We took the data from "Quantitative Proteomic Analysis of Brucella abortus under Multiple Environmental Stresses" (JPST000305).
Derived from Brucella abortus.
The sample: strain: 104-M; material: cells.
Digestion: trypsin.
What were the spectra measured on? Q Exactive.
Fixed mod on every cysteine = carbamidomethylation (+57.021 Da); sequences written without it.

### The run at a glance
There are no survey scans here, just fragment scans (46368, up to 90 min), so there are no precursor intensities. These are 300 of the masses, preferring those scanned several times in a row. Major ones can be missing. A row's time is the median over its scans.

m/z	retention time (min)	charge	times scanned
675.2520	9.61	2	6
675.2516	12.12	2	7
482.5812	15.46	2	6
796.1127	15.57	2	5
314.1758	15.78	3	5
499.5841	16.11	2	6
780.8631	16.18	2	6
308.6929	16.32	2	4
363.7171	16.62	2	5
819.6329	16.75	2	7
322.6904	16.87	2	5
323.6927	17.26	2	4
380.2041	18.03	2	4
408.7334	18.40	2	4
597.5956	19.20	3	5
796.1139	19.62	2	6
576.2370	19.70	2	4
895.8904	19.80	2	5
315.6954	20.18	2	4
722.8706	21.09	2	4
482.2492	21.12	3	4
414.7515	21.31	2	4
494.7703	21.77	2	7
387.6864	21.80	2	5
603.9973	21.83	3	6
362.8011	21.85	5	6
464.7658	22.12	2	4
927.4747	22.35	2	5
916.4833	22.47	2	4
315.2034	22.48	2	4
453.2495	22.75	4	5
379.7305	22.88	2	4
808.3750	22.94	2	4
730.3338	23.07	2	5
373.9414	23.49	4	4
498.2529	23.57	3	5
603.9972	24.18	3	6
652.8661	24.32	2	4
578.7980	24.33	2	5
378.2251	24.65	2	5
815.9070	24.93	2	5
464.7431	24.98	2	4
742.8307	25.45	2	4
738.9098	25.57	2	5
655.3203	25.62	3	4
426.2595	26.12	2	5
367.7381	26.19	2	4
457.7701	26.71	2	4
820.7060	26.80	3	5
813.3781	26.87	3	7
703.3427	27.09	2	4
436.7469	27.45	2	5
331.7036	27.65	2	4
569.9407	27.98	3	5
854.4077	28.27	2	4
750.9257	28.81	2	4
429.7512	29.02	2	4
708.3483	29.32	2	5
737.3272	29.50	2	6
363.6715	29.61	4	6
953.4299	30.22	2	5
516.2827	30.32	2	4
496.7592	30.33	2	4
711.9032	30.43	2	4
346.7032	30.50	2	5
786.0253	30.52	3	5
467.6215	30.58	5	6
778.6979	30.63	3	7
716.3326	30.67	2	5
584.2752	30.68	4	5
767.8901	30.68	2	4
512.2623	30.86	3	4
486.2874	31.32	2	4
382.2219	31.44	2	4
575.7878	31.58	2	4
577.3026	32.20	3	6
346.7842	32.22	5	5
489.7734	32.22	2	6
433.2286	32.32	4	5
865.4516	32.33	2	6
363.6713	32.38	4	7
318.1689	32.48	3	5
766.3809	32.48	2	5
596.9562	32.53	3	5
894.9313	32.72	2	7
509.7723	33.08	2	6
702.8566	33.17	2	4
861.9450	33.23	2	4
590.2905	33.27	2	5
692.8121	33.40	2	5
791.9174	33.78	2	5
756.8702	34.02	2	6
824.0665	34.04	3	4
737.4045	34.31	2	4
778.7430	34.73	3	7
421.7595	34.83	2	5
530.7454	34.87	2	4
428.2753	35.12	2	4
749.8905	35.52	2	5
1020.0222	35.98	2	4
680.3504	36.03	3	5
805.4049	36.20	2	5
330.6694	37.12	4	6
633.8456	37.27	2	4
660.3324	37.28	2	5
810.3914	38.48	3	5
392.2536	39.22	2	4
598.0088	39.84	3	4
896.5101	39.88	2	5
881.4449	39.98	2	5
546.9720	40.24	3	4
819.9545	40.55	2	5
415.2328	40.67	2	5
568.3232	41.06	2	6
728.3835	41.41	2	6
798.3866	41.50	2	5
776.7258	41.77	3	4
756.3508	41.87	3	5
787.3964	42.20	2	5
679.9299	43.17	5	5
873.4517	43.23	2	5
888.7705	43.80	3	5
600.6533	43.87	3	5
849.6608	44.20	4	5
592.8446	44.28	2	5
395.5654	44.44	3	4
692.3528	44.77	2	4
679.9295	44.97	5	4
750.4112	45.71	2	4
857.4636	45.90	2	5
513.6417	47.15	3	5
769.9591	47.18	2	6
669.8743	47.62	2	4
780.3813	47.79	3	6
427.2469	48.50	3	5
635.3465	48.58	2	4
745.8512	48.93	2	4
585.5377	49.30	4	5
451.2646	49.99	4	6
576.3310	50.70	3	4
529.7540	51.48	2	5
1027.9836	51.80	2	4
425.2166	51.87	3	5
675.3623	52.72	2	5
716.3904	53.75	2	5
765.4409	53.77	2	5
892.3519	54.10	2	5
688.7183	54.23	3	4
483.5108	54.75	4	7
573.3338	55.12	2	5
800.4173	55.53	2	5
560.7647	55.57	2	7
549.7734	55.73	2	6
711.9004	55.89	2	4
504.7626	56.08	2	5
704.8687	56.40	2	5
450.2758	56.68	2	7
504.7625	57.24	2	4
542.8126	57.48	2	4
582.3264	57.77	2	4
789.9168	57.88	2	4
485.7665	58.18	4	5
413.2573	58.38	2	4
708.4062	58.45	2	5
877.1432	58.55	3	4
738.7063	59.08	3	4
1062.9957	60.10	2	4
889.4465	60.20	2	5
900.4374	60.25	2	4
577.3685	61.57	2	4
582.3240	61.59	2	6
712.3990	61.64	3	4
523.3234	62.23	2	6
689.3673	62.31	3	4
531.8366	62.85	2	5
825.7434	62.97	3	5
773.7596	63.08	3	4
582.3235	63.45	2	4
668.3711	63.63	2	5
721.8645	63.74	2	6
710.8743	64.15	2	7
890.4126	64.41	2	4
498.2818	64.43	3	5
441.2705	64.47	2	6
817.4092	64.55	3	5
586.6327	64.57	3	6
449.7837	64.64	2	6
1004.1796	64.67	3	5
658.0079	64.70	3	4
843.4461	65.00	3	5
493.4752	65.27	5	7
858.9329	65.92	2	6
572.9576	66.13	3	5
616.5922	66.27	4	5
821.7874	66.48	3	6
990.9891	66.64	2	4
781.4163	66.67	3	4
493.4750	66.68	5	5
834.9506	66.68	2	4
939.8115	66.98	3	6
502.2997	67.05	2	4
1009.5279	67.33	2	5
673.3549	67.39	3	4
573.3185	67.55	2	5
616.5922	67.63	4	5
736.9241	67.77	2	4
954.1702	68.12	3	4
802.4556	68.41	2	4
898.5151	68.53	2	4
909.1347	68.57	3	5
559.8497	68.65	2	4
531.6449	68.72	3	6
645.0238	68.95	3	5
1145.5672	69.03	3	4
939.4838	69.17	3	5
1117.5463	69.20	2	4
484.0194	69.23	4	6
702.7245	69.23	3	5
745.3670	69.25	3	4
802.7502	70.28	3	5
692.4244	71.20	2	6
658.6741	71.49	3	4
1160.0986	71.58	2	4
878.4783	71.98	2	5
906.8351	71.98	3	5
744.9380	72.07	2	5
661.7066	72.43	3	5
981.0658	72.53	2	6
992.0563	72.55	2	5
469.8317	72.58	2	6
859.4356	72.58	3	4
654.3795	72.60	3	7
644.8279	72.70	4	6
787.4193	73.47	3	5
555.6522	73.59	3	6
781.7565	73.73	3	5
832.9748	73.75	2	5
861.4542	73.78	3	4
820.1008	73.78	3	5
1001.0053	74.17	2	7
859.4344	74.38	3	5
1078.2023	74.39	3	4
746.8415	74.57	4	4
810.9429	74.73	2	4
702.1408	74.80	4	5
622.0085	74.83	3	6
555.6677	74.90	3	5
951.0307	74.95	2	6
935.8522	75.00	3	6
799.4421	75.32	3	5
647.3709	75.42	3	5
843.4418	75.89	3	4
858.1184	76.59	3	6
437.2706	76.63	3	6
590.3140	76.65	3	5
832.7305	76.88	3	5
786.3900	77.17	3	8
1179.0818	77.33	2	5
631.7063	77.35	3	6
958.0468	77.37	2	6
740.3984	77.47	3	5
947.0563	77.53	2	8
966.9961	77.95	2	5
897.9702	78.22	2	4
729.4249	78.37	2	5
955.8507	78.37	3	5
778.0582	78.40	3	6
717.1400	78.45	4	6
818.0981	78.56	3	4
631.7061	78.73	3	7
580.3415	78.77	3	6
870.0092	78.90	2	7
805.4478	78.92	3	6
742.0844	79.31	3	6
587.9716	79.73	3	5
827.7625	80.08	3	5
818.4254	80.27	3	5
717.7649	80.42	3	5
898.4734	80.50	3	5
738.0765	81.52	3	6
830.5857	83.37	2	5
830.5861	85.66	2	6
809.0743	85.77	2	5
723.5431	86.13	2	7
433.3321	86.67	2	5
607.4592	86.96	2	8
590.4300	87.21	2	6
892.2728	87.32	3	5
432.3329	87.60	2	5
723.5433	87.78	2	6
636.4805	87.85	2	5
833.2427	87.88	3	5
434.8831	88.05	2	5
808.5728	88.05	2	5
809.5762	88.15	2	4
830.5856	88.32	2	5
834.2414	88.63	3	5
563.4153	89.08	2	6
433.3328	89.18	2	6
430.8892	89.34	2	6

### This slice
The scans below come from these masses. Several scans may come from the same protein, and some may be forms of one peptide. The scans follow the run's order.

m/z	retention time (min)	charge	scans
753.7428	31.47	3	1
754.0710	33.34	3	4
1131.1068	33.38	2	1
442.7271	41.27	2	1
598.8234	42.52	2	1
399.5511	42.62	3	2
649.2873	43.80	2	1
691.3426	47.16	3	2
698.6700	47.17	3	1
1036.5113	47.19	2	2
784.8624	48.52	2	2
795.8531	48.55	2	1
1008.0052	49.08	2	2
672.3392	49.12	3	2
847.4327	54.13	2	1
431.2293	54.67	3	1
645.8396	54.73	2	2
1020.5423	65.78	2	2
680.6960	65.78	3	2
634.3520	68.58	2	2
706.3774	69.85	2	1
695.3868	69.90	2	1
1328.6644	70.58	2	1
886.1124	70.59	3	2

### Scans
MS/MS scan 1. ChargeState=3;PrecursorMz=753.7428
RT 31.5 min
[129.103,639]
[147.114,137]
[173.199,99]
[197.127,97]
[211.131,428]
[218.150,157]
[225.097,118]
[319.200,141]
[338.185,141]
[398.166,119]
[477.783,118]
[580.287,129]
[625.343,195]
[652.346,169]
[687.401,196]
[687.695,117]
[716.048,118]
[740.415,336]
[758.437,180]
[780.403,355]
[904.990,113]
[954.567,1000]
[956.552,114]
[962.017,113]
Assignment: ISHNSLQPNGEKPVAPSAITAK
Posterior probability: 0.90
From: Oxidoreductase, FMN-binding (BruAb2_0331, Q579C2)
Annotation: y1 147.11 | y2 218.15 | y3 319.20 | y7 687.40 | y8 758.44 | y10 954.57 | y10++ 477.78 | y15++ 740.42 | y21+++ 716.05 | b3 338.19 | b6 652.35 | b7 780.40 | y1-H2O 129.10 | b11-H2O++ 580.29 | b19-H2O++ 962.02 | int(SH) 225.10 | int(PNGE) 398.17

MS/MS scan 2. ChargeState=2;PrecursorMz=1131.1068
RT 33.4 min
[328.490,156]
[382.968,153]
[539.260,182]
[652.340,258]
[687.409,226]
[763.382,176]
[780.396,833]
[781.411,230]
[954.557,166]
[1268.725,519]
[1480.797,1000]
Assignment: ISHNSLQPN[Deamidated]GEKPVAPSAITAK with an M+1 precursor
Posterior probability: 0.85
From: Oxidoreductase, FMN-binding (BruAb2_0331, Q579C2)
Annotation: y7 687.41 | y10 954.56 | y13 1268.73 | y15 1480.80 | b5 539.26 | b6 652.34 | b7 780.40 | b7-NH3 763.38

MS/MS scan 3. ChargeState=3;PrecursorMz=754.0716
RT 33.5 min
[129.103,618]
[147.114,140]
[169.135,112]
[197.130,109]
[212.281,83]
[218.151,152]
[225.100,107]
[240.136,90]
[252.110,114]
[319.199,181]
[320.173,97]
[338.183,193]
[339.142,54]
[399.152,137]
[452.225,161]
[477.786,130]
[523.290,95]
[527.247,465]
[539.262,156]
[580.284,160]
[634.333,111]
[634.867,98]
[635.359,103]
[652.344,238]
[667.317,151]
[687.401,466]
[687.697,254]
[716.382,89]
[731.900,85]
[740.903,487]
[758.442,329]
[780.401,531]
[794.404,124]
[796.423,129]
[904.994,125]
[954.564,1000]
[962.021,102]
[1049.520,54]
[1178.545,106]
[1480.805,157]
Against scan 1, the neutral mass is about 0.99 Da heavier. Recurring here: that scan's b7, y1, y2, y3, y7, y8, y10 and y10++. Moved by the same mass, divided by the ion's charge: that scan's y15++ to 740.90, y21+++ to 716.38.
Assignment: ISHNSLQPN[Deamidated]GEKPVAPSAITAK
Posterior probability: 0.95
From: Oxidoreductase, FMN-binding (BruAb2_0331, Q579C2)
Annotation: y1 147.11 | y2 218.15 | y3 319.20 | y7 687.40 | y8 758.44 | y10 954.56 | y10++ 477.79 | y13++ 634.87 | y15 1480.81 | y15++ 740.90 | y18++ 904.99 | y19++ 962.02 | y21+++ 716.38 | b3 338.18 | b4 452.23 | b5 539.26 | b6 652.34 | b7 780.40 | b11 1178.55 | y1-H2O 129.10 | y15-H2O++ 731.90 | y16-NH3++ 796.42 | b3-H2O 320.17 | b6-H2O 634.33 | int(PV-CO) 169.14 | int(PV) 197.13 | int(SH) 225.10 | int(HN) 252.11 | int(SHN) 339.14 | int(PN[Deamidated]GE) 399.15 | int(PVAPSA) 523.29 | int(PN[Deamidated]GEK) 527.25

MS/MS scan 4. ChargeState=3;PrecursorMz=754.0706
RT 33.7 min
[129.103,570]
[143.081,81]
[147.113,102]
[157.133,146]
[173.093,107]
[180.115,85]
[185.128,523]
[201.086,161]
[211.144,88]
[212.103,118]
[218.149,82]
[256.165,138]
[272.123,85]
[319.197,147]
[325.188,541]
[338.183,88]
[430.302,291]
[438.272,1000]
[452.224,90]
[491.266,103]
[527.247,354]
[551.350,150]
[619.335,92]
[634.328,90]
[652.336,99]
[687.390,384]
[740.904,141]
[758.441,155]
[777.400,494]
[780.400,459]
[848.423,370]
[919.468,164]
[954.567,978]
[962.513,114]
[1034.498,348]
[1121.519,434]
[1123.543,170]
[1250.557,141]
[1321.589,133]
The same precursor as scan 3 and at about the same time. The peaks in common include scan 3's b7, y1, y2, y3, y7, y8, y10 and y15++.
Assignment: ISHNSLQPN[Deamidated]GEKPVAPSAITAK
Posterior probability: 0.90
From: Oxidoreductase, FMN-binding (BruAb2_0331, Q579C2)
Annotation: y1 147.11 | y2 218.15 | y3 319.20 | y7 687.39 | y8 758.44 | y10 954.57 | y15++ 740.90 | b3 338.18 | b4 452.22 | b6 652.34 | b7 780.40 | y1-H2O 129.10 | b6-H2O 634.33 | b19-H2O++ 962.51 | int(PN[Deamidated]GEK) 527.25

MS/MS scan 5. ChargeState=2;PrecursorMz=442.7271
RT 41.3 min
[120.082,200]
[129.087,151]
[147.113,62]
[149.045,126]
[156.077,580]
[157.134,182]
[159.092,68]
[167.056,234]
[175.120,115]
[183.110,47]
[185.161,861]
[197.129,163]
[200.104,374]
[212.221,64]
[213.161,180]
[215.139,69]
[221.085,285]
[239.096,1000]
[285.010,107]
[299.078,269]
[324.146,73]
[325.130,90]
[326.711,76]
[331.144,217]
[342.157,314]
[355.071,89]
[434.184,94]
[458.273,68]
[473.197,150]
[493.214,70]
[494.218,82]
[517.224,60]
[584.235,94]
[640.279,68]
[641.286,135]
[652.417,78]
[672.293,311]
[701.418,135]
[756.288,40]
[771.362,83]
Assignment: IVAQMWH
Posterior probability: 0.99
From: Oxidoreductase, FMN-binding (BruAb2_0331, Q579C2)
Annotation: y1 156.08 | y2 342.16 | y3 473.20 | y5 672.29 | y6 771.36 | b2 213.16 | y2-H2O 324.15 | y4-NH3 584.24 | int(AQM) 331.14 | int(AQMW) 517.22 | immonium W 159.09

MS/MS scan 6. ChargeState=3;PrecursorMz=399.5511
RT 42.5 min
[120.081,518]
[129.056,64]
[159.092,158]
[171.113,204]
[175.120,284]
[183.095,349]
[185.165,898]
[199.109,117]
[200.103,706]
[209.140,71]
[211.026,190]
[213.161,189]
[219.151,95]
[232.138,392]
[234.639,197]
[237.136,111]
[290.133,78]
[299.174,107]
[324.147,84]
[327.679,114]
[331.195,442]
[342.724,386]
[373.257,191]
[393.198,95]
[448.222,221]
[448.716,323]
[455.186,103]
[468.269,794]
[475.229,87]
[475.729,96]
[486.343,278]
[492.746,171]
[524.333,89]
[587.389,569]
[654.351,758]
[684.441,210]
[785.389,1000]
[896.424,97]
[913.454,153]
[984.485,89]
Relative to scan 5, this peptide measures about 312.19 Da heavier. Recurring here: scan 5's b2. Moved by the same mass: scan 5's y1 to 468.27 (y4 here), y2 to 654.35 (y5 here), y3 to 785.39 (y6 here), y5 to 984.49 (y8 here).
Assignment: IVAQMWHVGR
Posterior probability: 0.99
From: Oxidoreductase, FMN-binding (BruAb2_0331, Q579C2)
Annotation: y1 175.12 | y2 232.14 | y4 468.27 | y4++ 234.64 | y5 654.35 | y5++ 327.68 | y6 785.39 | y6++ 393.20 | y7 913.45 | y8 984.49 | y8++ 492.75 | b2 213.16 | y7-NH3 896.42 | y7-NH3++ 448.72 | a2 185.17 | int(VA) 171.11 | int(AQ) 200.10 | int(HV-CO) 209.14 | int(HV) 237.14 | int(VAQ) 299.17 | int(WH) 324.15 | int(MWH) 455.19 | immonium W 159.09

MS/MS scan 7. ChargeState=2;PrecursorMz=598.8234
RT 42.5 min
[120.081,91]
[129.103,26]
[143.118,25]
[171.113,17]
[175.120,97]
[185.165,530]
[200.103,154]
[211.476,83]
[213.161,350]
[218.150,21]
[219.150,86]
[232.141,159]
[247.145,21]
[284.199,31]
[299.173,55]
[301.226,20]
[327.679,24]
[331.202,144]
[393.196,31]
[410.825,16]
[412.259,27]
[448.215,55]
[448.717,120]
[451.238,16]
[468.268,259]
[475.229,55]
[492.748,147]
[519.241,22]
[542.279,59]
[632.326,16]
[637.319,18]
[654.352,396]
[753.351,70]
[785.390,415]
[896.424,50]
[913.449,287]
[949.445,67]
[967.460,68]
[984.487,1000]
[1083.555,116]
The same neutral mass as scan 6, at another charge and at about the same time. The peaks in common include that scan's y4, y5, y5++, y6, y6++, y7, y8 and y8++.
Assignment: IVAQMWHVGR
Posterior probability: 0.99
From: Oxidoreductase, FMN-binding (BruAb2_0331, Q579C2)
Annotation: y1 175.12 | y2 232.14 | y4 468.27 | y5 654.35 | y5++ 327.68 | y6 785.39 | y6++ 393.20 | y7 913.45 | y8 984.49 | y8++ 492.75 | y9 1083.56 | y9++ 542.28 | b2 213.16 | b3 284.20 | b4 412.26 | y4-NH3 451.24 | y5-NH3 637.32 | y7-NH3 896.42 | y7-NH3++ 448.72 | y8-NH3 967.46 | a2 185.17 | int(VA-CO) 143.12 | int(VA) 171.11 | int(AQ) 200.10 | int(VAQ) 299.17

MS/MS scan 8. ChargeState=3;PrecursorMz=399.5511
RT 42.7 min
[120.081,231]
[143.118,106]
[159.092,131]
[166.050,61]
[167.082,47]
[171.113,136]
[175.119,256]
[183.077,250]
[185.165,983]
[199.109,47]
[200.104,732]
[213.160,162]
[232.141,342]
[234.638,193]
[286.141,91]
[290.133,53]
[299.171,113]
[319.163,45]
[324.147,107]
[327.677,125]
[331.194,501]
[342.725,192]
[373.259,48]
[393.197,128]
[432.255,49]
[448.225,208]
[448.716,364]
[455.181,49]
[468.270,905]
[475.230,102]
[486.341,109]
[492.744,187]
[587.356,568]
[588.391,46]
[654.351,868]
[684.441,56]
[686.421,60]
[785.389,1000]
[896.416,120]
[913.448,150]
Same precursor as scan 6 and at about the same time. Shared peaks include that scan's y4, y4++, y5, y5++, y6, y6++, y7 and y8++.
Assignment: IVAQMWHVGR
Posterior probability: 0.99
From: Oxidoreductase, FMN-binding (BruAb2_0331, Q579C2)
Annotation: y1 175.12 | y2 232.14 | y4 468.27 | y4++ 234.64 | y5 654.35 | y5++ 327.68 | y6 785.39 | y6++ 393.20 | y7 913.45 | y8++ 492.74 | b2 213.16 | y5-NH3++ 319.16 | y7-NH3 896.42 | y7-NH3++ 448.72 | a2 185.17 | int(VA-CO) 143.12 | int(VA) 171.11 | int(AQ) 200.10 | int(VAQ) 299.17 | int(WH) 324.15 | immonium W 159.09

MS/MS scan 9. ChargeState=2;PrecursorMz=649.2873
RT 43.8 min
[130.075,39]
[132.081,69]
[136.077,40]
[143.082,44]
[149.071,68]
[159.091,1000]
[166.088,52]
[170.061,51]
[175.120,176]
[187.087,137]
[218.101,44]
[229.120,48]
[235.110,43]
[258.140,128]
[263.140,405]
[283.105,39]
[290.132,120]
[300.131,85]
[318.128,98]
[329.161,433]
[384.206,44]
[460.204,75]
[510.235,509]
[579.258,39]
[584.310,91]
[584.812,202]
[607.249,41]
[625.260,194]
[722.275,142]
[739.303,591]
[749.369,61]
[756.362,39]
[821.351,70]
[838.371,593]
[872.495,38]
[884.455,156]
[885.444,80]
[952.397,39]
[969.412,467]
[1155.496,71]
Assignment: AAWMVNN[Deamidated]GYDR
Posterior probability: 0.99
From: Oxidoreductase, FMN-binding (BruAb2_0331, Q579C2)
Annotation: y1 175.12 | y4 510.24 | y5 625.26 | y6 739.30 | y7 838.37 | y8 969.41 | y9 1155.50 | b2 143.08 | b3 329.16 | b4 460.20 | y5-H2O 607.25 | y6-NH3 722.28 | y7-NH3 821.35 | int(WM-CO) 290.13 | int(WM) 318.13 | immonium Y 136.08 | immonium W 159.09

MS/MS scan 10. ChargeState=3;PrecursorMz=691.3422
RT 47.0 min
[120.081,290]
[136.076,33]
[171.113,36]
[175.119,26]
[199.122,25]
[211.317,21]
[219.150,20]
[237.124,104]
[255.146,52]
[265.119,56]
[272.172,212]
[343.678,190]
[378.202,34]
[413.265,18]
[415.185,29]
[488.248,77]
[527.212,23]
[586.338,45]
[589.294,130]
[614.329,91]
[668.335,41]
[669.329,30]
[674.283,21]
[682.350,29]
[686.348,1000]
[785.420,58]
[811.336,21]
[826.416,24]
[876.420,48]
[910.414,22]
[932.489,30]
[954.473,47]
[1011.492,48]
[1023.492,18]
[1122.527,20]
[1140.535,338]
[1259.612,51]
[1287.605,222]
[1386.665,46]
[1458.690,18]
Assignment: TYLVHPDGAGEFVPTSEPR
Posterior probability: 0.99
From: Oxidoreductase, FMN-binding (BruAb2_0331, Q579C2)
Annotation: y1 175.12 | y2 272.17 | y4 488.25 | y5 589.29 | y6 686.35 | y6++ 343.68 | y7 785.42 | y8 932.49 | y14 1458.69 | b2 265.12 | b3 378.20 | b5 614.33 | b7 826.42 | b9 954.47 | b10 1011.49 | b11 1140.54 | b12 1287.61 | b13 1386.67 | y2-NH3 255.15 | y6-H2O 668.34 | b11-H2O 1122.53 | a2 237.12 | a5 586.34 | a12 1259.61 | int(PTSE) 415.19 | int(PDGAGE) 527.21 | immonium F 120.08 | immonium Y 136.08

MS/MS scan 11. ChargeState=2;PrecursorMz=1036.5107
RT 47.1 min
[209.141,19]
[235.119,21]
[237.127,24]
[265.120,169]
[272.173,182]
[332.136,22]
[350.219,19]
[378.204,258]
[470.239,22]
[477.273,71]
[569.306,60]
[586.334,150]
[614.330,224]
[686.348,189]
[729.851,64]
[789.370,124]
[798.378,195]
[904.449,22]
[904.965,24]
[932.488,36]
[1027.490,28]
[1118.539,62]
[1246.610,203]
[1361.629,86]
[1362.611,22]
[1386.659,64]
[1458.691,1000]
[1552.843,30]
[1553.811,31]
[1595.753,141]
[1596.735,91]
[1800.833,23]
The same neutral mass as scan 10, in a different charge state and at about the same time. The peaks in common include that scan's b2, b3, b5, b13, y2, y6, y8 and y14.
Assignment: TYLVHPDGAGEFVPTSEPR
Posterior probability: 0.99
From: Oxidoreductase, FMN-binding (BruAb2_0331, Q579C2)
Annotation: y2 272.17 | y6 686.35 | y8 932.49 | y10 1118.54 | y12 1246.61 | y13 1361.63 | y14 1458.69 | y14++ 729.85 | y15 1595.75 | y15++ 798.38 | y17++ 904.45 | b2 265.12 | b3 378.20 | b4 477.27 | b5 614.33 | b13 1386.66 | b17 1800.83 | y4-H2O 470.24 | y15-H2O++ 789.37 | a2 237.13 | a5 586.33 | int(HP) 235.12 | int(LVH) 350.22

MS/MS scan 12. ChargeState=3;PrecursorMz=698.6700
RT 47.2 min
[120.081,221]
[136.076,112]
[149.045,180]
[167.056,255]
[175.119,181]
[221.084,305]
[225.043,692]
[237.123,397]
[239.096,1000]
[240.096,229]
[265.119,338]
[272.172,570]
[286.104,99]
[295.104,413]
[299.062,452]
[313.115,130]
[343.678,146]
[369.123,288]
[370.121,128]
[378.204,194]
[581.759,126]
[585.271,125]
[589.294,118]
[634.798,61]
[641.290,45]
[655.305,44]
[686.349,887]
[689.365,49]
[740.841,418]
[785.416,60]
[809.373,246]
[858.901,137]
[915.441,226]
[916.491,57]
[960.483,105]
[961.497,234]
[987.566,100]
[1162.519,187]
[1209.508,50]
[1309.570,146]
Relative to scan 11, this peptide measures about 21.98 Da heavier. Recurring here: that scan's b2, b3, y2 and y6. Moved by the same mass, divided by the ion's charge: that scan's y14++ to 740.84, y15++ to 809.37, y17++ to 915.44.
Assignment: TYLVHPDGAGEFVPTSEPR plus a sodium ion in place of a proton (+21.982 Da), site not determined
Posterior probability: 0.90
From: Oxidoreductase, FMN-binding (BruAb2_0331, Q579C2)
Annotation: y1 175.12 | y2 272.17 | y5 589.29 | y6 686.35 | y6++ 343.68 | y7 785.42 | y12++ 634.80 | y14++ 740.84 | y15++ 809.37 | y16++ 858.90 | y17++ 915.44 | b2 265.12 | b3 378.20 | b11 1162.52 | b11++ 581.76 | b12 1309.57 | b12++ 655.31 | a2 237.12 | immonium F 120.08 | immonium Y 136.08

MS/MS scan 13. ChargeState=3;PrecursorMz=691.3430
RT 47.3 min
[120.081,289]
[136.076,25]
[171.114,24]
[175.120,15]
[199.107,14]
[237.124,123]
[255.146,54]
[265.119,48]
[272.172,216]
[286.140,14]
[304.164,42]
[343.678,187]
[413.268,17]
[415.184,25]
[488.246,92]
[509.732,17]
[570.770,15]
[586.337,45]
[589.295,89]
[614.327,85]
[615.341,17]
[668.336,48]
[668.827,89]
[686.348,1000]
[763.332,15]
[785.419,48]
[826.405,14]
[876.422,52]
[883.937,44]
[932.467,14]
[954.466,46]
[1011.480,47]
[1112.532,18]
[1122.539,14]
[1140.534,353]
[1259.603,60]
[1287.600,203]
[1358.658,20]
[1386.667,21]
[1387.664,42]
The same neutral mass as scan 11, at another charge and at about the same time. Recurring here: that scan's b2, b5, b13, y2 and y6.
Assignment: TYLVHPDGAGEFVPTSEPR
Posterior probability: 0.99
From: Oxidoreductase, FMN-binding (BruAb2_0331, Q579C2)
Annotation: y1 175.12 | y2 272.17 | y4 488.25 | y5 589.30 | y6 686.35 | y6++ 343.68 | y7 785.42 | b2 265.12 | b5 614.33 | b7 826.41 | b9 954.47 | b10 1011.48 | b11 1140.53 | b11++ 570.77 | b12 1287.60 | b13 1386.67 | y2-NH3 255.15 | y6-H2O 668.34 | a2 237.12 | a5 586.34 | a11 1112.53 | a12 1259.60 | int(PT-CO) 171.11 | int(PT) 199.11 | int(PTS) 286.14 | int(PTSE) 415.18 | immonium F 120.08 | immonium Y 136.08

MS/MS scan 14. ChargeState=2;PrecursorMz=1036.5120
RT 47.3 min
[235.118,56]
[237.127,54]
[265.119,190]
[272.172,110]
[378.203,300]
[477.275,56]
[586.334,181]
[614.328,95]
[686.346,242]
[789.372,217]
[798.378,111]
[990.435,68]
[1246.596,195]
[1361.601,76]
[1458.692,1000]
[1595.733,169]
The same neutral mass as scan 13, in a different charge state and at about the same time. Recurring here: scan 13's b2, b5, y2 and y6.
Assignment: TYLVHPDGAGEFVPTSEPR
Posterior probability: 0.90
From: Oxidoreductase, FMN-binding (BruAb2_0331, Q579C2)
Annotation: y2 272.17 | y6 686.35 | y12 1246.60 | y14 1458.69 | y15 1595.73 | y15++ 798.38 | b2 265.12 | b3 378.20 | b4 477.28 | b5 614.33 | y15-H2O++ 789.37 | a2 237.13 | a5 586.33 | int(HP) 235.12

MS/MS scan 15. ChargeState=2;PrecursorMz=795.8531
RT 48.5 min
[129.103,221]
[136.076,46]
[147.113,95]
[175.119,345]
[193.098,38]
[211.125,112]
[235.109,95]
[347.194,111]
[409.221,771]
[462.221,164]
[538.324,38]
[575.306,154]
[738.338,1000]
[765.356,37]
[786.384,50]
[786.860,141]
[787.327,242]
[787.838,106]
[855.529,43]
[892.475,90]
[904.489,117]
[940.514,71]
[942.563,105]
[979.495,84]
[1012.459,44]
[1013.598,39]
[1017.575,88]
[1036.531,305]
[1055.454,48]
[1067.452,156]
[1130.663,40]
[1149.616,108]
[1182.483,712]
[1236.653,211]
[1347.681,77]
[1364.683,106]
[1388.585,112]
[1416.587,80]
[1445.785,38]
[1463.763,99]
Assignment: unidentified

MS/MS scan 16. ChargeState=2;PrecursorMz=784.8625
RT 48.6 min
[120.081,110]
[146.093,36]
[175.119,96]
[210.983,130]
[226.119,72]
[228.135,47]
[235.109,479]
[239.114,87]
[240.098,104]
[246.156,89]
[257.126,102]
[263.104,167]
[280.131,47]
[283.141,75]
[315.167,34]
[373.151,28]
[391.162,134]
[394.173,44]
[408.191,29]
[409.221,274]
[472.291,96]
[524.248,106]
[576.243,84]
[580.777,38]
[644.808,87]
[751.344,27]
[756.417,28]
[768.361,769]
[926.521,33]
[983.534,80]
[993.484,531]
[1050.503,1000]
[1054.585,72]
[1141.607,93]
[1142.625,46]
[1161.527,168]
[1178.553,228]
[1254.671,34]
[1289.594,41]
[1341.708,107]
Assignment: DFQQGPQPFDYAR
Posterior probability: 0.99
From: Oxidoreductase, FMN-binding (BruAb2_0331, Q579C2)
Annotation: y1 175.12 | y2 246.16 | y3 409.22 | y4 524.25 | y8 993.48 | y9 1050.50 | y10 1178.55 | b2 263.10 | b3 391.16 | b5 576.24 | y6-NH3 751.34 | y10-NH3 1161.53 | y10-H2O++ 580.78 | y11-NH3 1289.59 | y11-H2O++ 644.81 | b3-H2O 373.15 | a2 235.11 | int(PQ) 226.12 | int(QQ) 257.13 | int(QGP) 283.14 | immonium F 120.08

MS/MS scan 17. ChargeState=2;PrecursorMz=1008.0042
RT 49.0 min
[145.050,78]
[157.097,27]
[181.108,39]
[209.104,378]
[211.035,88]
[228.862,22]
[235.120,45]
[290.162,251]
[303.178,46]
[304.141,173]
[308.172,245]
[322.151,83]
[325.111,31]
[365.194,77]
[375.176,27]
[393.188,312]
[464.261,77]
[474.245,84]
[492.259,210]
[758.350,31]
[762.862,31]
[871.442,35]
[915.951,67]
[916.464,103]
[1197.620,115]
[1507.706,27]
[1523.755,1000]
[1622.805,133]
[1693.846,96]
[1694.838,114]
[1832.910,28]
Assignment: SPHAVPNDLNVIYYEQR
Posterior probability: 0.99
From: Oxidoreductase, FMN-binding (BruAb2_0331, Q579C2)
Annotation: y2 303.18 | y5 758.35 | y6 871.44 | y9 1197.62 | y12 1523.76 | y13 1622.81 | y14 1693.85 | y15++ 915.95 | b3 322.15 | b4 393.19 | b5 492.26 | b3-H2O 304.14 | b4-H2O 375.18 | b5-H2O 474.25 | b15-H2O 1694.84 | a2 157.10 | a4 365.19 | a5 464.26 | int(HA-CO) 181.11 | int(HA) 209.10 | int(PH) 235.12 | int(HAV) 308.17

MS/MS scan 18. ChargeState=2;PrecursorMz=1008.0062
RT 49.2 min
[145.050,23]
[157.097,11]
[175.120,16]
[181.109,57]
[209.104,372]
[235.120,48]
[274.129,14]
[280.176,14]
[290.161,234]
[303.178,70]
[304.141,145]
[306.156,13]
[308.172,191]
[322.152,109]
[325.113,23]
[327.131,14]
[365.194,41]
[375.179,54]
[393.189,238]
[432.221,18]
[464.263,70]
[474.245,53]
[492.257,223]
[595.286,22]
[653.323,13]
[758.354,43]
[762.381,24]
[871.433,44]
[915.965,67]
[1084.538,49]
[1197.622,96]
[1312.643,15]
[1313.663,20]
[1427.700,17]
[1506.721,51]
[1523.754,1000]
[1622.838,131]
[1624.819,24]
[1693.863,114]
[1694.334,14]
Same precursor as scan 17 and at about the same time. Shared peaks include that scan's y2, y5, y6, y9, y12, y13, y14 and y15++.
Assignment: SPHAVPNDLNVIYYEQR
Posterior probability: 0.99
From: Oxidoreductase, FMN-binding (BruAb2_0331, Q579C2)
Annotation: y1 175.12 | y2 303.18 | y3 432.22 | y4 595.29 | y5 758.35 | y6 871.43 | y8 1084.54 | y9 1197.62 | y10 1312.64 | y12 1523.75 | y12++ 762.38 | y13 1622.84 | y14 1693.86 | y15++ 915.97 | b3 322.15 | b4 393.19 | b5 492.26 | y12-NH3 1506.72 | b3-H2O 304.14 | b4-H2O 375.18 | b5-H2O 474.25 | a2 157.10 | a4 365.19 | a5 464.26 | int(HA-CO) 181.11 | int(HA) 209.10 | int(PH) 235.12 | int(PHA) 306.16 | int(HAV) 308.17 | int(PND) 327.13 | int(PNDLNV) 653.32

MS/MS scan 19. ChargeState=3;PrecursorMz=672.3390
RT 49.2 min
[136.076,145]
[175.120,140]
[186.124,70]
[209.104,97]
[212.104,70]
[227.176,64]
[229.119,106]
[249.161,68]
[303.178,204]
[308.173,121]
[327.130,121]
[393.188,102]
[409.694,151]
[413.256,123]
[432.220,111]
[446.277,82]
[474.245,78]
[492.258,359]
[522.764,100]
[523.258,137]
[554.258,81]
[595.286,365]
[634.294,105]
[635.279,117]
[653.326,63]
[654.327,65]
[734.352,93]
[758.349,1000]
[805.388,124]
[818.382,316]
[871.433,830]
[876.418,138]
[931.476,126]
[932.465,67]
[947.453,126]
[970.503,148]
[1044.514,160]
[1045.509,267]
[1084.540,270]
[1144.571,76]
Same neutral mass as scan 17, at another charge and at about the same time. Shared peaks include scan 17's b4, b5, y2, y5 and y6.
Assignment: SPHAVPNDLNVIYYEQR
Posterior probability: 0.99
From: Oxidoreductase, FMN-binding (BruAb2_0331, Q579C2)
Annotation: y1 175.12 | y2 303.18 | y3 432.22 | y4 595.29 | y5 758.35 | y6 871.43 | y7 970.50 | y8 1084.54 | b4 393.19 | b5 492.26 | b8 818.38 | b8++ 409.69 | b10 1045.51 | b10++ 523.26 | b11 1144.57 | b5-H2O 474.25 | int(HA) 209.10 | int(PN) 212.10 | int(DL) 229.12 | int(HAV) 308.17 | int(PND) 327.13 | int(PNDLN) 554.26 | int(PNDLNV) 653.33 | immonium Y 136.08

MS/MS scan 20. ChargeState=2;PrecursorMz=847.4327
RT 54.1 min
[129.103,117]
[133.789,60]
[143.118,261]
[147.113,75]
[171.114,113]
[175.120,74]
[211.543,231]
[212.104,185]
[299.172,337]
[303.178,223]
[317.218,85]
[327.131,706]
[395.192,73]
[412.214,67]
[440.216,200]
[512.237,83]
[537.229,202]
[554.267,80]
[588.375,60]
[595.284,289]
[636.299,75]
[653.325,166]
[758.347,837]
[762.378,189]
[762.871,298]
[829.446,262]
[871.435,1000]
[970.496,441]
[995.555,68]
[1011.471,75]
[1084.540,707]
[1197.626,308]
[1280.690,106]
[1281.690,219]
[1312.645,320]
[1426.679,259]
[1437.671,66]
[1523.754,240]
Compared with scan 17, the neutral mass is about 321.14 Da lighter. Shared peaks include scan 17's y2, y5, y6, y9 and y12. Moved by the same mass: that scan's b5 to 171.11 (b2 here).
Assignment: AVPNDLNVIYYEQR
Posterior probability: 0.99
From: Oxidoreductase, FMN-binding (BruAb2_0331, Q579C2)
Annotation: y1 175.12 | y2 303.18 | y4 595.28 | y5 758.35 | y6 871.44 | y7 970.50 | y8 1084.54 | y9 1197.63 | y10 1312.65 | y11 1426.68 | y12 1523.75 | y12++ 762.38 | b2 171.11 | a2 143.12 | int(PN) 212.10 | int(YY) 327.13 | int(IYY) 440.22 | int(PNDLNV) 653.33

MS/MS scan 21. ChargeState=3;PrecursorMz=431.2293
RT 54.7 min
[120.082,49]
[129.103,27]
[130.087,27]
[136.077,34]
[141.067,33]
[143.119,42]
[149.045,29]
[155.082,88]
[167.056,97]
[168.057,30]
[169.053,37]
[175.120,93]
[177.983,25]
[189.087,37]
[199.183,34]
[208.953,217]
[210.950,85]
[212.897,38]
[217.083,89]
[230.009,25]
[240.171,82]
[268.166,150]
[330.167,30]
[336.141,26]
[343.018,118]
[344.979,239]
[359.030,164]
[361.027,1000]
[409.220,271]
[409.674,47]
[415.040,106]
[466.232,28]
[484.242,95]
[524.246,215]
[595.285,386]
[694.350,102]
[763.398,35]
Assignment: SELPGIVADYAR with an M+1 precursor
Posterior probability: 0.99
From: Oxidoreductase, FMN-binding (BruAb2_0331, Q579C2)
Annotation: y1 175.12 | y3 409.22 | y4 524.25 | y5 595.29 | y6 694.35 | b2 217.08 | b3 330.17 | b5 484.24 | b5-H2O 466.23 | a2 189.09 | int(LPG) 268.17 | immonium Y 136.08

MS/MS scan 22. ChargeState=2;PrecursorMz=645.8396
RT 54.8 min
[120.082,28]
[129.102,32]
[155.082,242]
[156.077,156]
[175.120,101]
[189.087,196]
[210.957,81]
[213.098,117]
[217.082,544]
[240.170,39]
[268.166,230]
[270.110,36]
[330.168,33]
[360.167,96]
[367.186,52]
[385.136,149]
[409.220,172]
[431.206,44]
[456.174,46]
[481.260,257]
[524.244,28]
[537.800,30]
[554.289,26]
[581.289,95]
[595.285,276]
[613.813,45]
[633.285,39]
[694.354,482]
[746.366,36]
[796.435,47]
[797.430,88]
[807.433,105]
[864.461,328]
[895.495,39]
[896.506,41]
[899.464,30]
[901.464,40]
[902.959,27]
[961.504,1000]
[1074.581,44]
Assignment: SELPGIVADYAR
Posterior probability: 0.99
From: Oxidoreductase, FMN-binding (BruAb2_0331, Q579C2)
Annotation: y1 175.12 | y3 409.22 | y4 524.24 | y5 595.29 | y6 694.35 | y7 807.43 | y8 864.46 | y9 961.50 | y9++ 481.26 | y10 1074.58 | y10++ 537.80 | b2 217.08 | b3 330.17 | a2 189.09 | int(PG) 155.08 | int(LPG) 268.17

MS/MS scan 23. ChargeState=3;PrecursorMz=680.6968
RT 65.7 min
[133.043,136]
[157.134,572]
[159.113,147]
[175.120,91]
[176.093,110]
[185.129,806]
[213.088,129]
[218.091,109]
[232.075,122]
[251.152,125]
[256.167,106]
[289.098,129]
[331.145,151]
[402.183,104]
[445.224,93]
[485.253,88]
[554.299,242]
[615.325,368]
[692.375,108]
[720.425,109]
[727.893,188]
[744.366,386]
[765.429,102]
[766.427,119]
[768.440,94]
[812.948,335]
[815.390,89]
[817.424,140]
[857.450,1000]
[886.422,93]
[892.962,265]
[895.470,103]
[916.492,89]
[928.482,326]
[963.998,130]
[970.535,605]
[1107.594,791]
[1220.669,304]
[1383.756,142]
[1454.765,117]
Assignment: LAACGLAYIHIIEGATGGPR
Posterior probability: 0.99
From: Oxidoreductase, FMN-binding (BruAb2_0331, Q579C2)
Annotation: y1 175.12 | y7 615.33 | y8 744.37 | y9 857.45 | y10 970.54 | y11 1107.59 | y11++ 554.30 | y12 1220.67 | y13++ 692.38 | y14++ 727.89 | y16++ 812.95 | y17++ 892.96 | y18++ 928.48 | y19++ 964.00 | b2 185.13 | b3 256.17 | a2 157.13 | int(AC) 232.08 | int(IH) 251.15 | int(ACG) 289.10 | int(CGL) 331.15 | int(ACGL) 402.18 | int(AYIH) 485.25 | immonium C(cam) 133.04

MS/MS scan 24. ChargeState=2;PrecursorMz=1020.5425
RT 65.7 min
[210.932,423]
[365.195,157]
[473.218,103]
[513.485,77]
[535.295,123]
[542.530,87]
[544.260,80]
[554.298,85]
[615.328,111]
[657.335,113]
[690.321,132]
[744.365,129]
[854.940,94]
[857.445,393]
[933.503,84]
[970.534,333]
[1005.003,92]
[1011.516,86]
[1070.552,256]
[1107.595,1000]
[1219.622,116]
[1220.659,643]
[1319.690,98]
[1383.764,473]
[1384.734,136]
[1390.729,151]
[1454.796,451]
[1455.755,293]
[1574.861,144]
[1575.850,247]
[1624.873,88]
The same neutral mass as scan 23, in a different charge state and at about the same time. The peaks in common include that scan's y7, y8, y9, y10, y11, y11++ and y12.
Assignment: LAACGLAYIHIIEGATGGPR
Posterior probability: 0.99
From: Oxidoreductase, FMN-binding (BruAb2_0331, Q579C2)
Annotation: y7 615.33 | y8 744.37 | y9 857.45 | y10 970.53 | y11 1107.60 | y11++ 554.30 | y12 1220.66 | y13 1383.76 | y14 1454.80 | y16 1624.87 | b5 473.22 | b7 657.34 | b9 933.50 | b10 1070.55 | prec-H2O++ 1011.52

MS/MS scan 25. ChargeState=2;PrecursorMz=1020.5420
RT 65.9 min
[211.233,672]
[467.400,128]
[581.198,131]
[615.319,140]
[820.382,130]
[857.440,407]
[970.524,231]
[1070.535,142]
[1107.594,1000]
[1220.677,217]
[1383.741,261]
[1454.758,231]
The same neutral mass as scan 23, in a different charge state and at about the same time. Shared peaks include scan 23's y7, y9, y10, y11 and y12.
Assignment: LAACGLAYIHIIEGATGGPR
Posterior probability: 0.90
From: Oxidoreductase, FMN-binding (BruAb2_0331, Q579C2)
Annotation: y7 615.32 | y9 857.44 | y10 970.52 | y11 1107.59 | y12 1220.68 | y13 1383.74 | y14 1454.76 | b8 820.38 | b10 1070.54

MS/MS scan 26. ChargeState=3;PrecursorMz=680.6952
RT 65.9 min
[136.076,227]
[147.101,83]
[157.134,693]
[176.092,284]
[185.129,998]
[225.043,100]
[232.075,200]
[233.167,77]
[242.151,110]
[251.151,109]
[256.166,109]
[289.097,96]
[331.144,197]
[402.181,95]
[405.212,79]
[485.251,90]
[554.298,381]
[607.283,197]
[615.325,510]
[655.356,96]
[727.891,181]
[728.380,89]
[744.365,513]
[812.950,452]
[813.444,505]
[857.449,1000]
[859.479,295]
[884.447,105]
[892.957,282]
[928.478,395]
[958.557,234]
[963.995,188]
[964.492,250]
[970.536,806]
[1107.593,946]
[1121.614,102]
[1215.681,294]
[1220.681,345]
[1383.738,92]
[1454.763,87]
The same precursor as scan 23 and at about the same time. Recurring here: scan 23's y11, y11++, y12, y14++, y16++, y17++, y18++ and y19++.
Assignment: LAACGLAYIHIIEGATGGPR
Posterior probability: 0.99
From: Oxidoreductase, FMN-binding (BruAb2_0331, Q579C2)
Annotation: y7 615.33 | y8 744.37 | y9 857.45 | y10 970.54 | y11 1107.59 | y11++ 554.30 | y12 1220.68 | y13 1383.74 | y14 1454.76 | y14++ 727.89 | y16++ 812.95 | y17++ 892.96 | y18++ 928.48 | y19++ 964.00 | b2 185.13 | b3 256.17 | y17-NH3++ 884.45 | a2 157.13 | int(AC) 232.08 | int(GLA) 242.15 | int(IH) 251.15 | int(ACG) 289.10 | int(CGL) 331.14 | int(ACGL) 402.18 | int(GLAY) 405.21 | int(AYIH) 485.25 | immonium Y 136.08 | y16++ iso1 813.44 | y19++ iso1 964.49

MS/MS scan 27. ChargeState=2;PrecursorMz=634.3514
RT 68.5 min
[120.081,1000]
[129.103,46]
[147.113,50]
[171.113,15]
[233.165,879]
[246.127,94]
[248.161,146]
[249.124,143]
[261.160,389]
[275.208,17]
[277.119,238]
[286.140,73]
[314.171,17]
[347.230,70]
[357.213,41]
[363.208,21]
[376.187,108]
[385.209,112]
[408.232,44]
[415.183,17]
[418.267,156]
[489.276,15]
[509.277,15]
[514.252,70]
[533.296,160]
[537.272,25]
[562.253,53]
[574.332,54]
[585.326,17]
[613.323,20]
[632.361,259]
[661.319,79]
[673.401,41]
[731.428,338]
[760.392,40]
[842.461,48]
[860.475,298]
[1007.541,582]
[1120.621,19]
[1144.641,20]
Assignment: FLFEVVDAVTK
Posterior probability: 0.99
From: Oxidoreductase, FMN-binding (BruAb2_0331, Q579C2)
Annotation: y1 147.11 | y2 248.16 | y3 347.23 | y4 418.27 | y5 533.30 | y6 632.36 | y7 731.43 | y8 860.48 | y9 1007.54 | y10 1120.62 | b2 261.16 | b3 408.23 | b4 537.27 | y1-H2O 129.10 | y7-H2O++ 357.21 | y8-H2O 842.46 | a2 233.17 | a4 509.28 | int(AV) 171.11 | int(FE-CO) 249.12 | int(FE) 277.12 | int(VDA) 286.14 | int(VVD) 314.17 | int(FEV) 376.19 | int(VVDA) 385.21 | int(LFEV) 489.28 | immonium F 120.08

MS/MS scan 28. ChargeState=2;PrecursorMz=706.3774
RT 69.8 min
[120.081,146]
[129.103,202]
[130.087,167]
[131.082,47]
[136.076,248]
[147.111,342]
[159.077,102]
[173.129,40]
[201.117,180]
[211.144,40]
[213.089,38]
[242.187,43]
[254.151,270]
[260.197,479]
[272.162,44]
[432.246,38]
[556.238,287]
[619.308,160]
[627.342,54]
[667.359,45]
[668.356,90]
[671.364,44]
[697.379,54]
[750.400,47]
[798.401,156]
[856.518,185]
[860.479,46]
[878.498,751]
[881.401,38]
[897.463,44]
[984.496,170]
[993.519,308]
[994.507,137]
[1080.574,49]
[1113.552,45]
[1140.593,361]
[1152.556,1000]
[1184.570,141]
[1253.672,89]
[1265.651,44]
Assignment: ASLFDPITIGDLK, carrying a sodium ion in place of a proton (+21.982 Da) at an undetermined site
Posterior probability: 0.90
From: Oxidoreductase, FMN-binding (BruAb2_0331, Q579C2)
Annotation: y1 147.11 | y2 260.20 | y4 432.25 | y8 856.52 | y9 993.52 | y10 1140.59 | y11 1253.67 | y11++ 627.34 | b2 159.08 | b3 272.16 | b5 556.24 | b11 1152.56 | b12 1265.65 | y1-H2O 129.10 | y1-NH3 130.09 | y2-H2O 242.19 | b3-H2O 254.15 | a2 131.08 | prec-H2O++ 697.38 | int(PI) 211.14 | immonium F 120.08

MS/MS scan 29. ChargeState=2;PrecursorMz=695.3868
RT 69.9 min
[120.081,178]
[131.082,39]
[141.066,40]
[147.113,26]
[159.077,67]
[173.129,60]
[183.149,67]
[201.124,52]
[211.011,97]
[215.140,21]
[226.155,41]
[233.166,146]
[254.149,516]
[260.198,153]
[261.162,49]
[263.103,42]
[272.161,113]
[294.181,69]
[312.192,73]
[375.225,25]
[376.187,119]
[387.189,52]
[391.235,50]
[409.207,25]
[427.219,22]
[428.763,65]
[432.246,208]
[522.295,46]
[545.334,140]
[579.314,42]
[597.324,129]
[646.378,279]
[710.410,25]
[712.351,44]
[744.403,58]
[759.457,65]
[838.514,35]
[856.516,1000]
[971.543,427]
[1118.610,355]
Relative to scan 28, this peptide measures about 21.98 Da lighter. The peaks in common include scan 28's b2, b3, y1, y2, y4 and y8. Shifted by that mass: that scan's y9 to 971.54, y10 to 1118.61.
Assignment: ASLFDPITIGDLK
Posterior probability: 0.99
From: Oxidoreductase, FMN-binding (BruAb2_0331, Q579C2)
Annotation: y1 147.11 | y2 260.20 | y3 375.23 | y4 432.25 | y5 545.33 | y6 646.38 | y7 759.46 | y8 856.52 | y8++ 428.76 | y9 971.54 | y10 1118.61 | b2 159.08 | b3 272.16 | b2-H2O 141.07 | b3-H2O 254.15 | a2 131.08 | int(SL-CO) 173.13 | int(SL) 201.12 | int(IT) 215.14 | int(LF-CO) 233.17 | int(LF) 261.16 | int(FD) 263.10 | int(PIT-H2O) 294.18 | int(PIT) 312.19 | int(LFD) 376.19 | int(TIGD) 387.19 | int(DPIT) 427.22 | int(PITIGD) 597.32 | immonium F 120.08

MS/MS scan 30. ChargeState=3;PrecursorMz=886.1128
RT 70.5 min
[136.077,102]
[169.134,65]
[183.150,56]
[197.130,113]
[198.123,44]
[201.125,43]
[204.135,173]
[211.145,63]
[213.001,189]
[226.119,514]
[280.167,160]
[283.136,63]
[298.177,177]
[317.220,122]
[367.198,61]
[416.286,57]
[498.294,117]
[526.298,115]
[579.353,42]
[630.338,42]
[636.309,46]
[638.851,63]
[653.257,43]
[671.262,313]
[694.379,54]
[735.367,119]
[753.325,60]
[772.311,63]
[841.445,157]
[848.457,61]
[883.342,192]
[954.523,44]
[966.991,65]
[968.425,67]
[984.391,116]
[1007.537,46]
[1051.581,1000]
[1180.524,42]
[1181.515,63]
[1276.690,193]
Assignment: LSPVTPANDASDPDPQPLFDYVIGK
Posterior probability: 0.99
From: Oxidoreductase, FMN-binding (BruAb2_0331, Q579C2)
Annotation: y2 204.14 | y3 317.22 | y4 416.29 | y5 579.35 | y6 694.38 | y7 841.45 | y8 954.52 | y9 1051.58 | y9++ 526.30 | y11 1276.69 | y11++ 638.85 | b2 201.13 | b3 298.18 | b5 498.29 | y11-NH3++ 630.34 | b3-H2O 280.17 | int(PV-CO) 169.13 | int(PL-CO) 183.15 | int(PV) 197.13 | int(PQ-CO) 198.12 | int(PL) 211.15 | int(PQ) 226.12 | immonium Y 136.08

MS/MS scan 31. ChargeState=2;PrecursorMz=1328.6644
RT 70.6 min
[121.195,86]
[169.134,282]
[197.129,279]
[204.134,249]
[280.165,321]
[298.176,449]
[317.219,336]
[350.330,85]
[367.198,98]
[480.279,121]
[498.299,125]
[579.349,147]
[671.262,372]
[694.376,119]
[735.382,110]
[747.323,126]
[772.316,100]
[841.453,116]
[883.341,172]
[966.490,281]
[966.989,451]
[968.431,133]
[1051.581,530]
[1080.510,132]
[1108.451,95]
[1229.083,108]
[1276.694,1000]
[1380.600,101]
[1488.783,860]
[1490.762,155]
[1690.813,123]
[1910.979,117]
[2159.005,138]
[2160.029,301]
The same neutral mass as scan 30, at another charge and at about the same time. Recurring here: scan 30's b5, y2, y3, y5, y6, y7, y9 and y11.
Assignment: LSPVTPANDASDPDPQPLFDYVIGK
Posterior probability: 0.90
From: Oxidoreductase, FMN-binding (BruAb2_0331, Q579C2)
Annotation: y2 204.13 | y3 317.22 | y5 579.35 | y6 694.38 | y7 841.45 | y9 1051.58 | y11 1276.69 | y13 1488.78 | y15 1690.81 | y20 2159.01 | b3 298.18 | b5 498.30 | b10 966.49 | b3-H2O 280.17 | b5-H2O 480.28 | int(PV-CO) 169.13 | int(PV) 197.13

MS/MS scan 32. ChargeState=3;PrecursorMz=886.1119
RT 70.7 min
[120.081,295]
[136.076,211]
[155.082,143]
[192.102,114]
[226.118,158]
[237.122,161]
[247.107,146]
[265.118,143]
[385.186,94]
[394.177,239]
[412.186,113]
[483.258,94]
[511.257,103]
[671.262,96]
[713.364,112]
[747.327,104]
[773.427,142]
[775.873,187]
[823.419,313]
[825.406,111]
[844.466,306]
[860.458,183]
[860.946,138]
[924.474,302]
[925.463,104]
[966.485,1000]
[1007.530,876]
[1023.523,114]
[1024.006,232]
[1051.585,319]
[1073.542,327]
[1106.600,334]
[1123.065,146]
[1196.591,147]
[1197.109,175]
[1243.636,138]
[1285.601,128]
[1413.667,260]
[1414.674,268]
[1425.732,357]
Assignment: LSPVTPANDASDPDPQPLFDYVIGK
Posterior probability: 0.60
From: Oxidoreductase, FMN-binding (BruAb2_0331, Q579C2), if the peptide is right
Annotation: y9 1051.59 | b10 966.49 | y7-H2O 823.42 | immonium F 120.08 | immonium Y 136.08

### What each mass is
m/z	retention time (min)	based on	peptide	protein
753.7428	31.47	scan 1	ISHNSLQPNGEKPVAPSAITAK	Oxidoreductase, FMN-binding (Q579C2)
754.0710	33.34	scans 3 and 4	ISHNSLQPN[Deamidated]GEKPVAPSAITAK	Oxidoreductase, FMN-binding (Q579C2)
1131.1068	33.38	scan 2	ISHNSLQPN[Deamidated]GEKPVAPSAITAK with an M+1 precursor	Oxidoreductase, FMN-binding (Q579C2)
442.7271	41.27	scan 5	IVAQMWH	Oxidoreductase, FMN-binding (Q579C2)
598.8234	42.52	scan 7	IVAQMWHVGR	Oxidoreductase, FMN-binding (Q579C2)
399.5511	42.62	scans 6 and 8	IVAQMWHVGR	Oxidoreductase, FMN-binding (Q579C2)
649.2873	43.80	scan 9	AAWMVNN[Deamidated]GYDR	Oxidoreductase, FMN-binding (Q579C2)
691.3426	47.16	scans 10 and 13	TYLVHPDGAGEFVPTSEPR	Oxidoreductase, FMN-binding (Q579C2)
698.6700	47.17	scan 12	TYLVHPDGAGEFVPTSEPR plus a sodium ion in place of a proton (+21.982 Da), site not determined	Oxidoreductase, FMN-binding (Q579C2)
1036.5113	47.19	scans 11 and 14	TYLVHPDGAGEFVPTSEPR	Oxidoreductase, FMN-binding (Q579C2)
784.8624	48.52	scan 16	DFQQGPQPFDYAR	Oxidoreductase, FMN-binding (Q579C2)
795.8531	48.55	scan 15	unknown	-
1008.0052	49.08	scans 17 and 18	SPHAVPNDLNVIYYEQR	Oxidoreductase, FMN-binding (Q579C2)
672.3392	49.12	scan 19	SPHAVPNDLNVIYYEQR	Oxidoreductase, FMN-binding (Q579C2)
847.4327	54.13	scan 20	AVPNDLNVIYYEQR	Oxidoreductase, FMN-binding (Q579C2)
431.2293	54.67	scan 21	SELPGIVADYAR with an M+1 precursor	Oxidoreductase, FMN-binding (Q579C2)
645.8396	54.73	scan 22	SELPGIVADYAR	Oxidoreductase, FMN-binding (Q579C2)
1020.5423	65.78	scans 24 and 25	LAACGLAYIHIIEGATGGPR	Oxidoreductase, FMN-binding (Q579C2)
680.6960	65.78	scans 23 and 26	LAACGLAYIHIIEGATGGPR	Oxidoreductase, FMN-binding (Q579C2)
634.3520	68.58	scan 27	FLFEVVDAVTK	Oxidoreductase, FMN-binding (Q579C2)
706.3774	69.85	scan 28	ASLFDPITIGDLK with a sodium ion in place of a proton (+21.982 Da); the site is not settled	Oxidoreductase, FMN-binding (Q579C2)
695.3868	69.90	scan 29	ASLFDPITIGDLK	Oxidoreductase, FMN-binding (Q579C2)
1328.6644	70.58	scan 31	LSPVTPANDASDPDPQPLFDYVIGK	Oxidoreductase, FMN-binding (Q579C2)
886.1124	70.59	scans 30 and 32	LSPVTPANDASDPDPQPLFDYVIGK	Oxidoreductase, FMN-binding (Q579C2)

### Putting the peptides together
- Scans 1, 2, 3, 4, 5, 6, 7, 8, 9, 10, 11, 12, 13, 14, 16, 17, 18, 19, 20, 21, 22, 23, 24, 25, 26, 27, 28, 29, 30 and 31: 13 peptides of Oxidoreductase, FMN-binding (BruAb2_0331, Q579C2). These scans cover residues 2-14, 29-45, 94-125, 128-146, 151-162, 211-221, 232-289 and 301-311 of its 371 residues. Scan 32 may belong here too.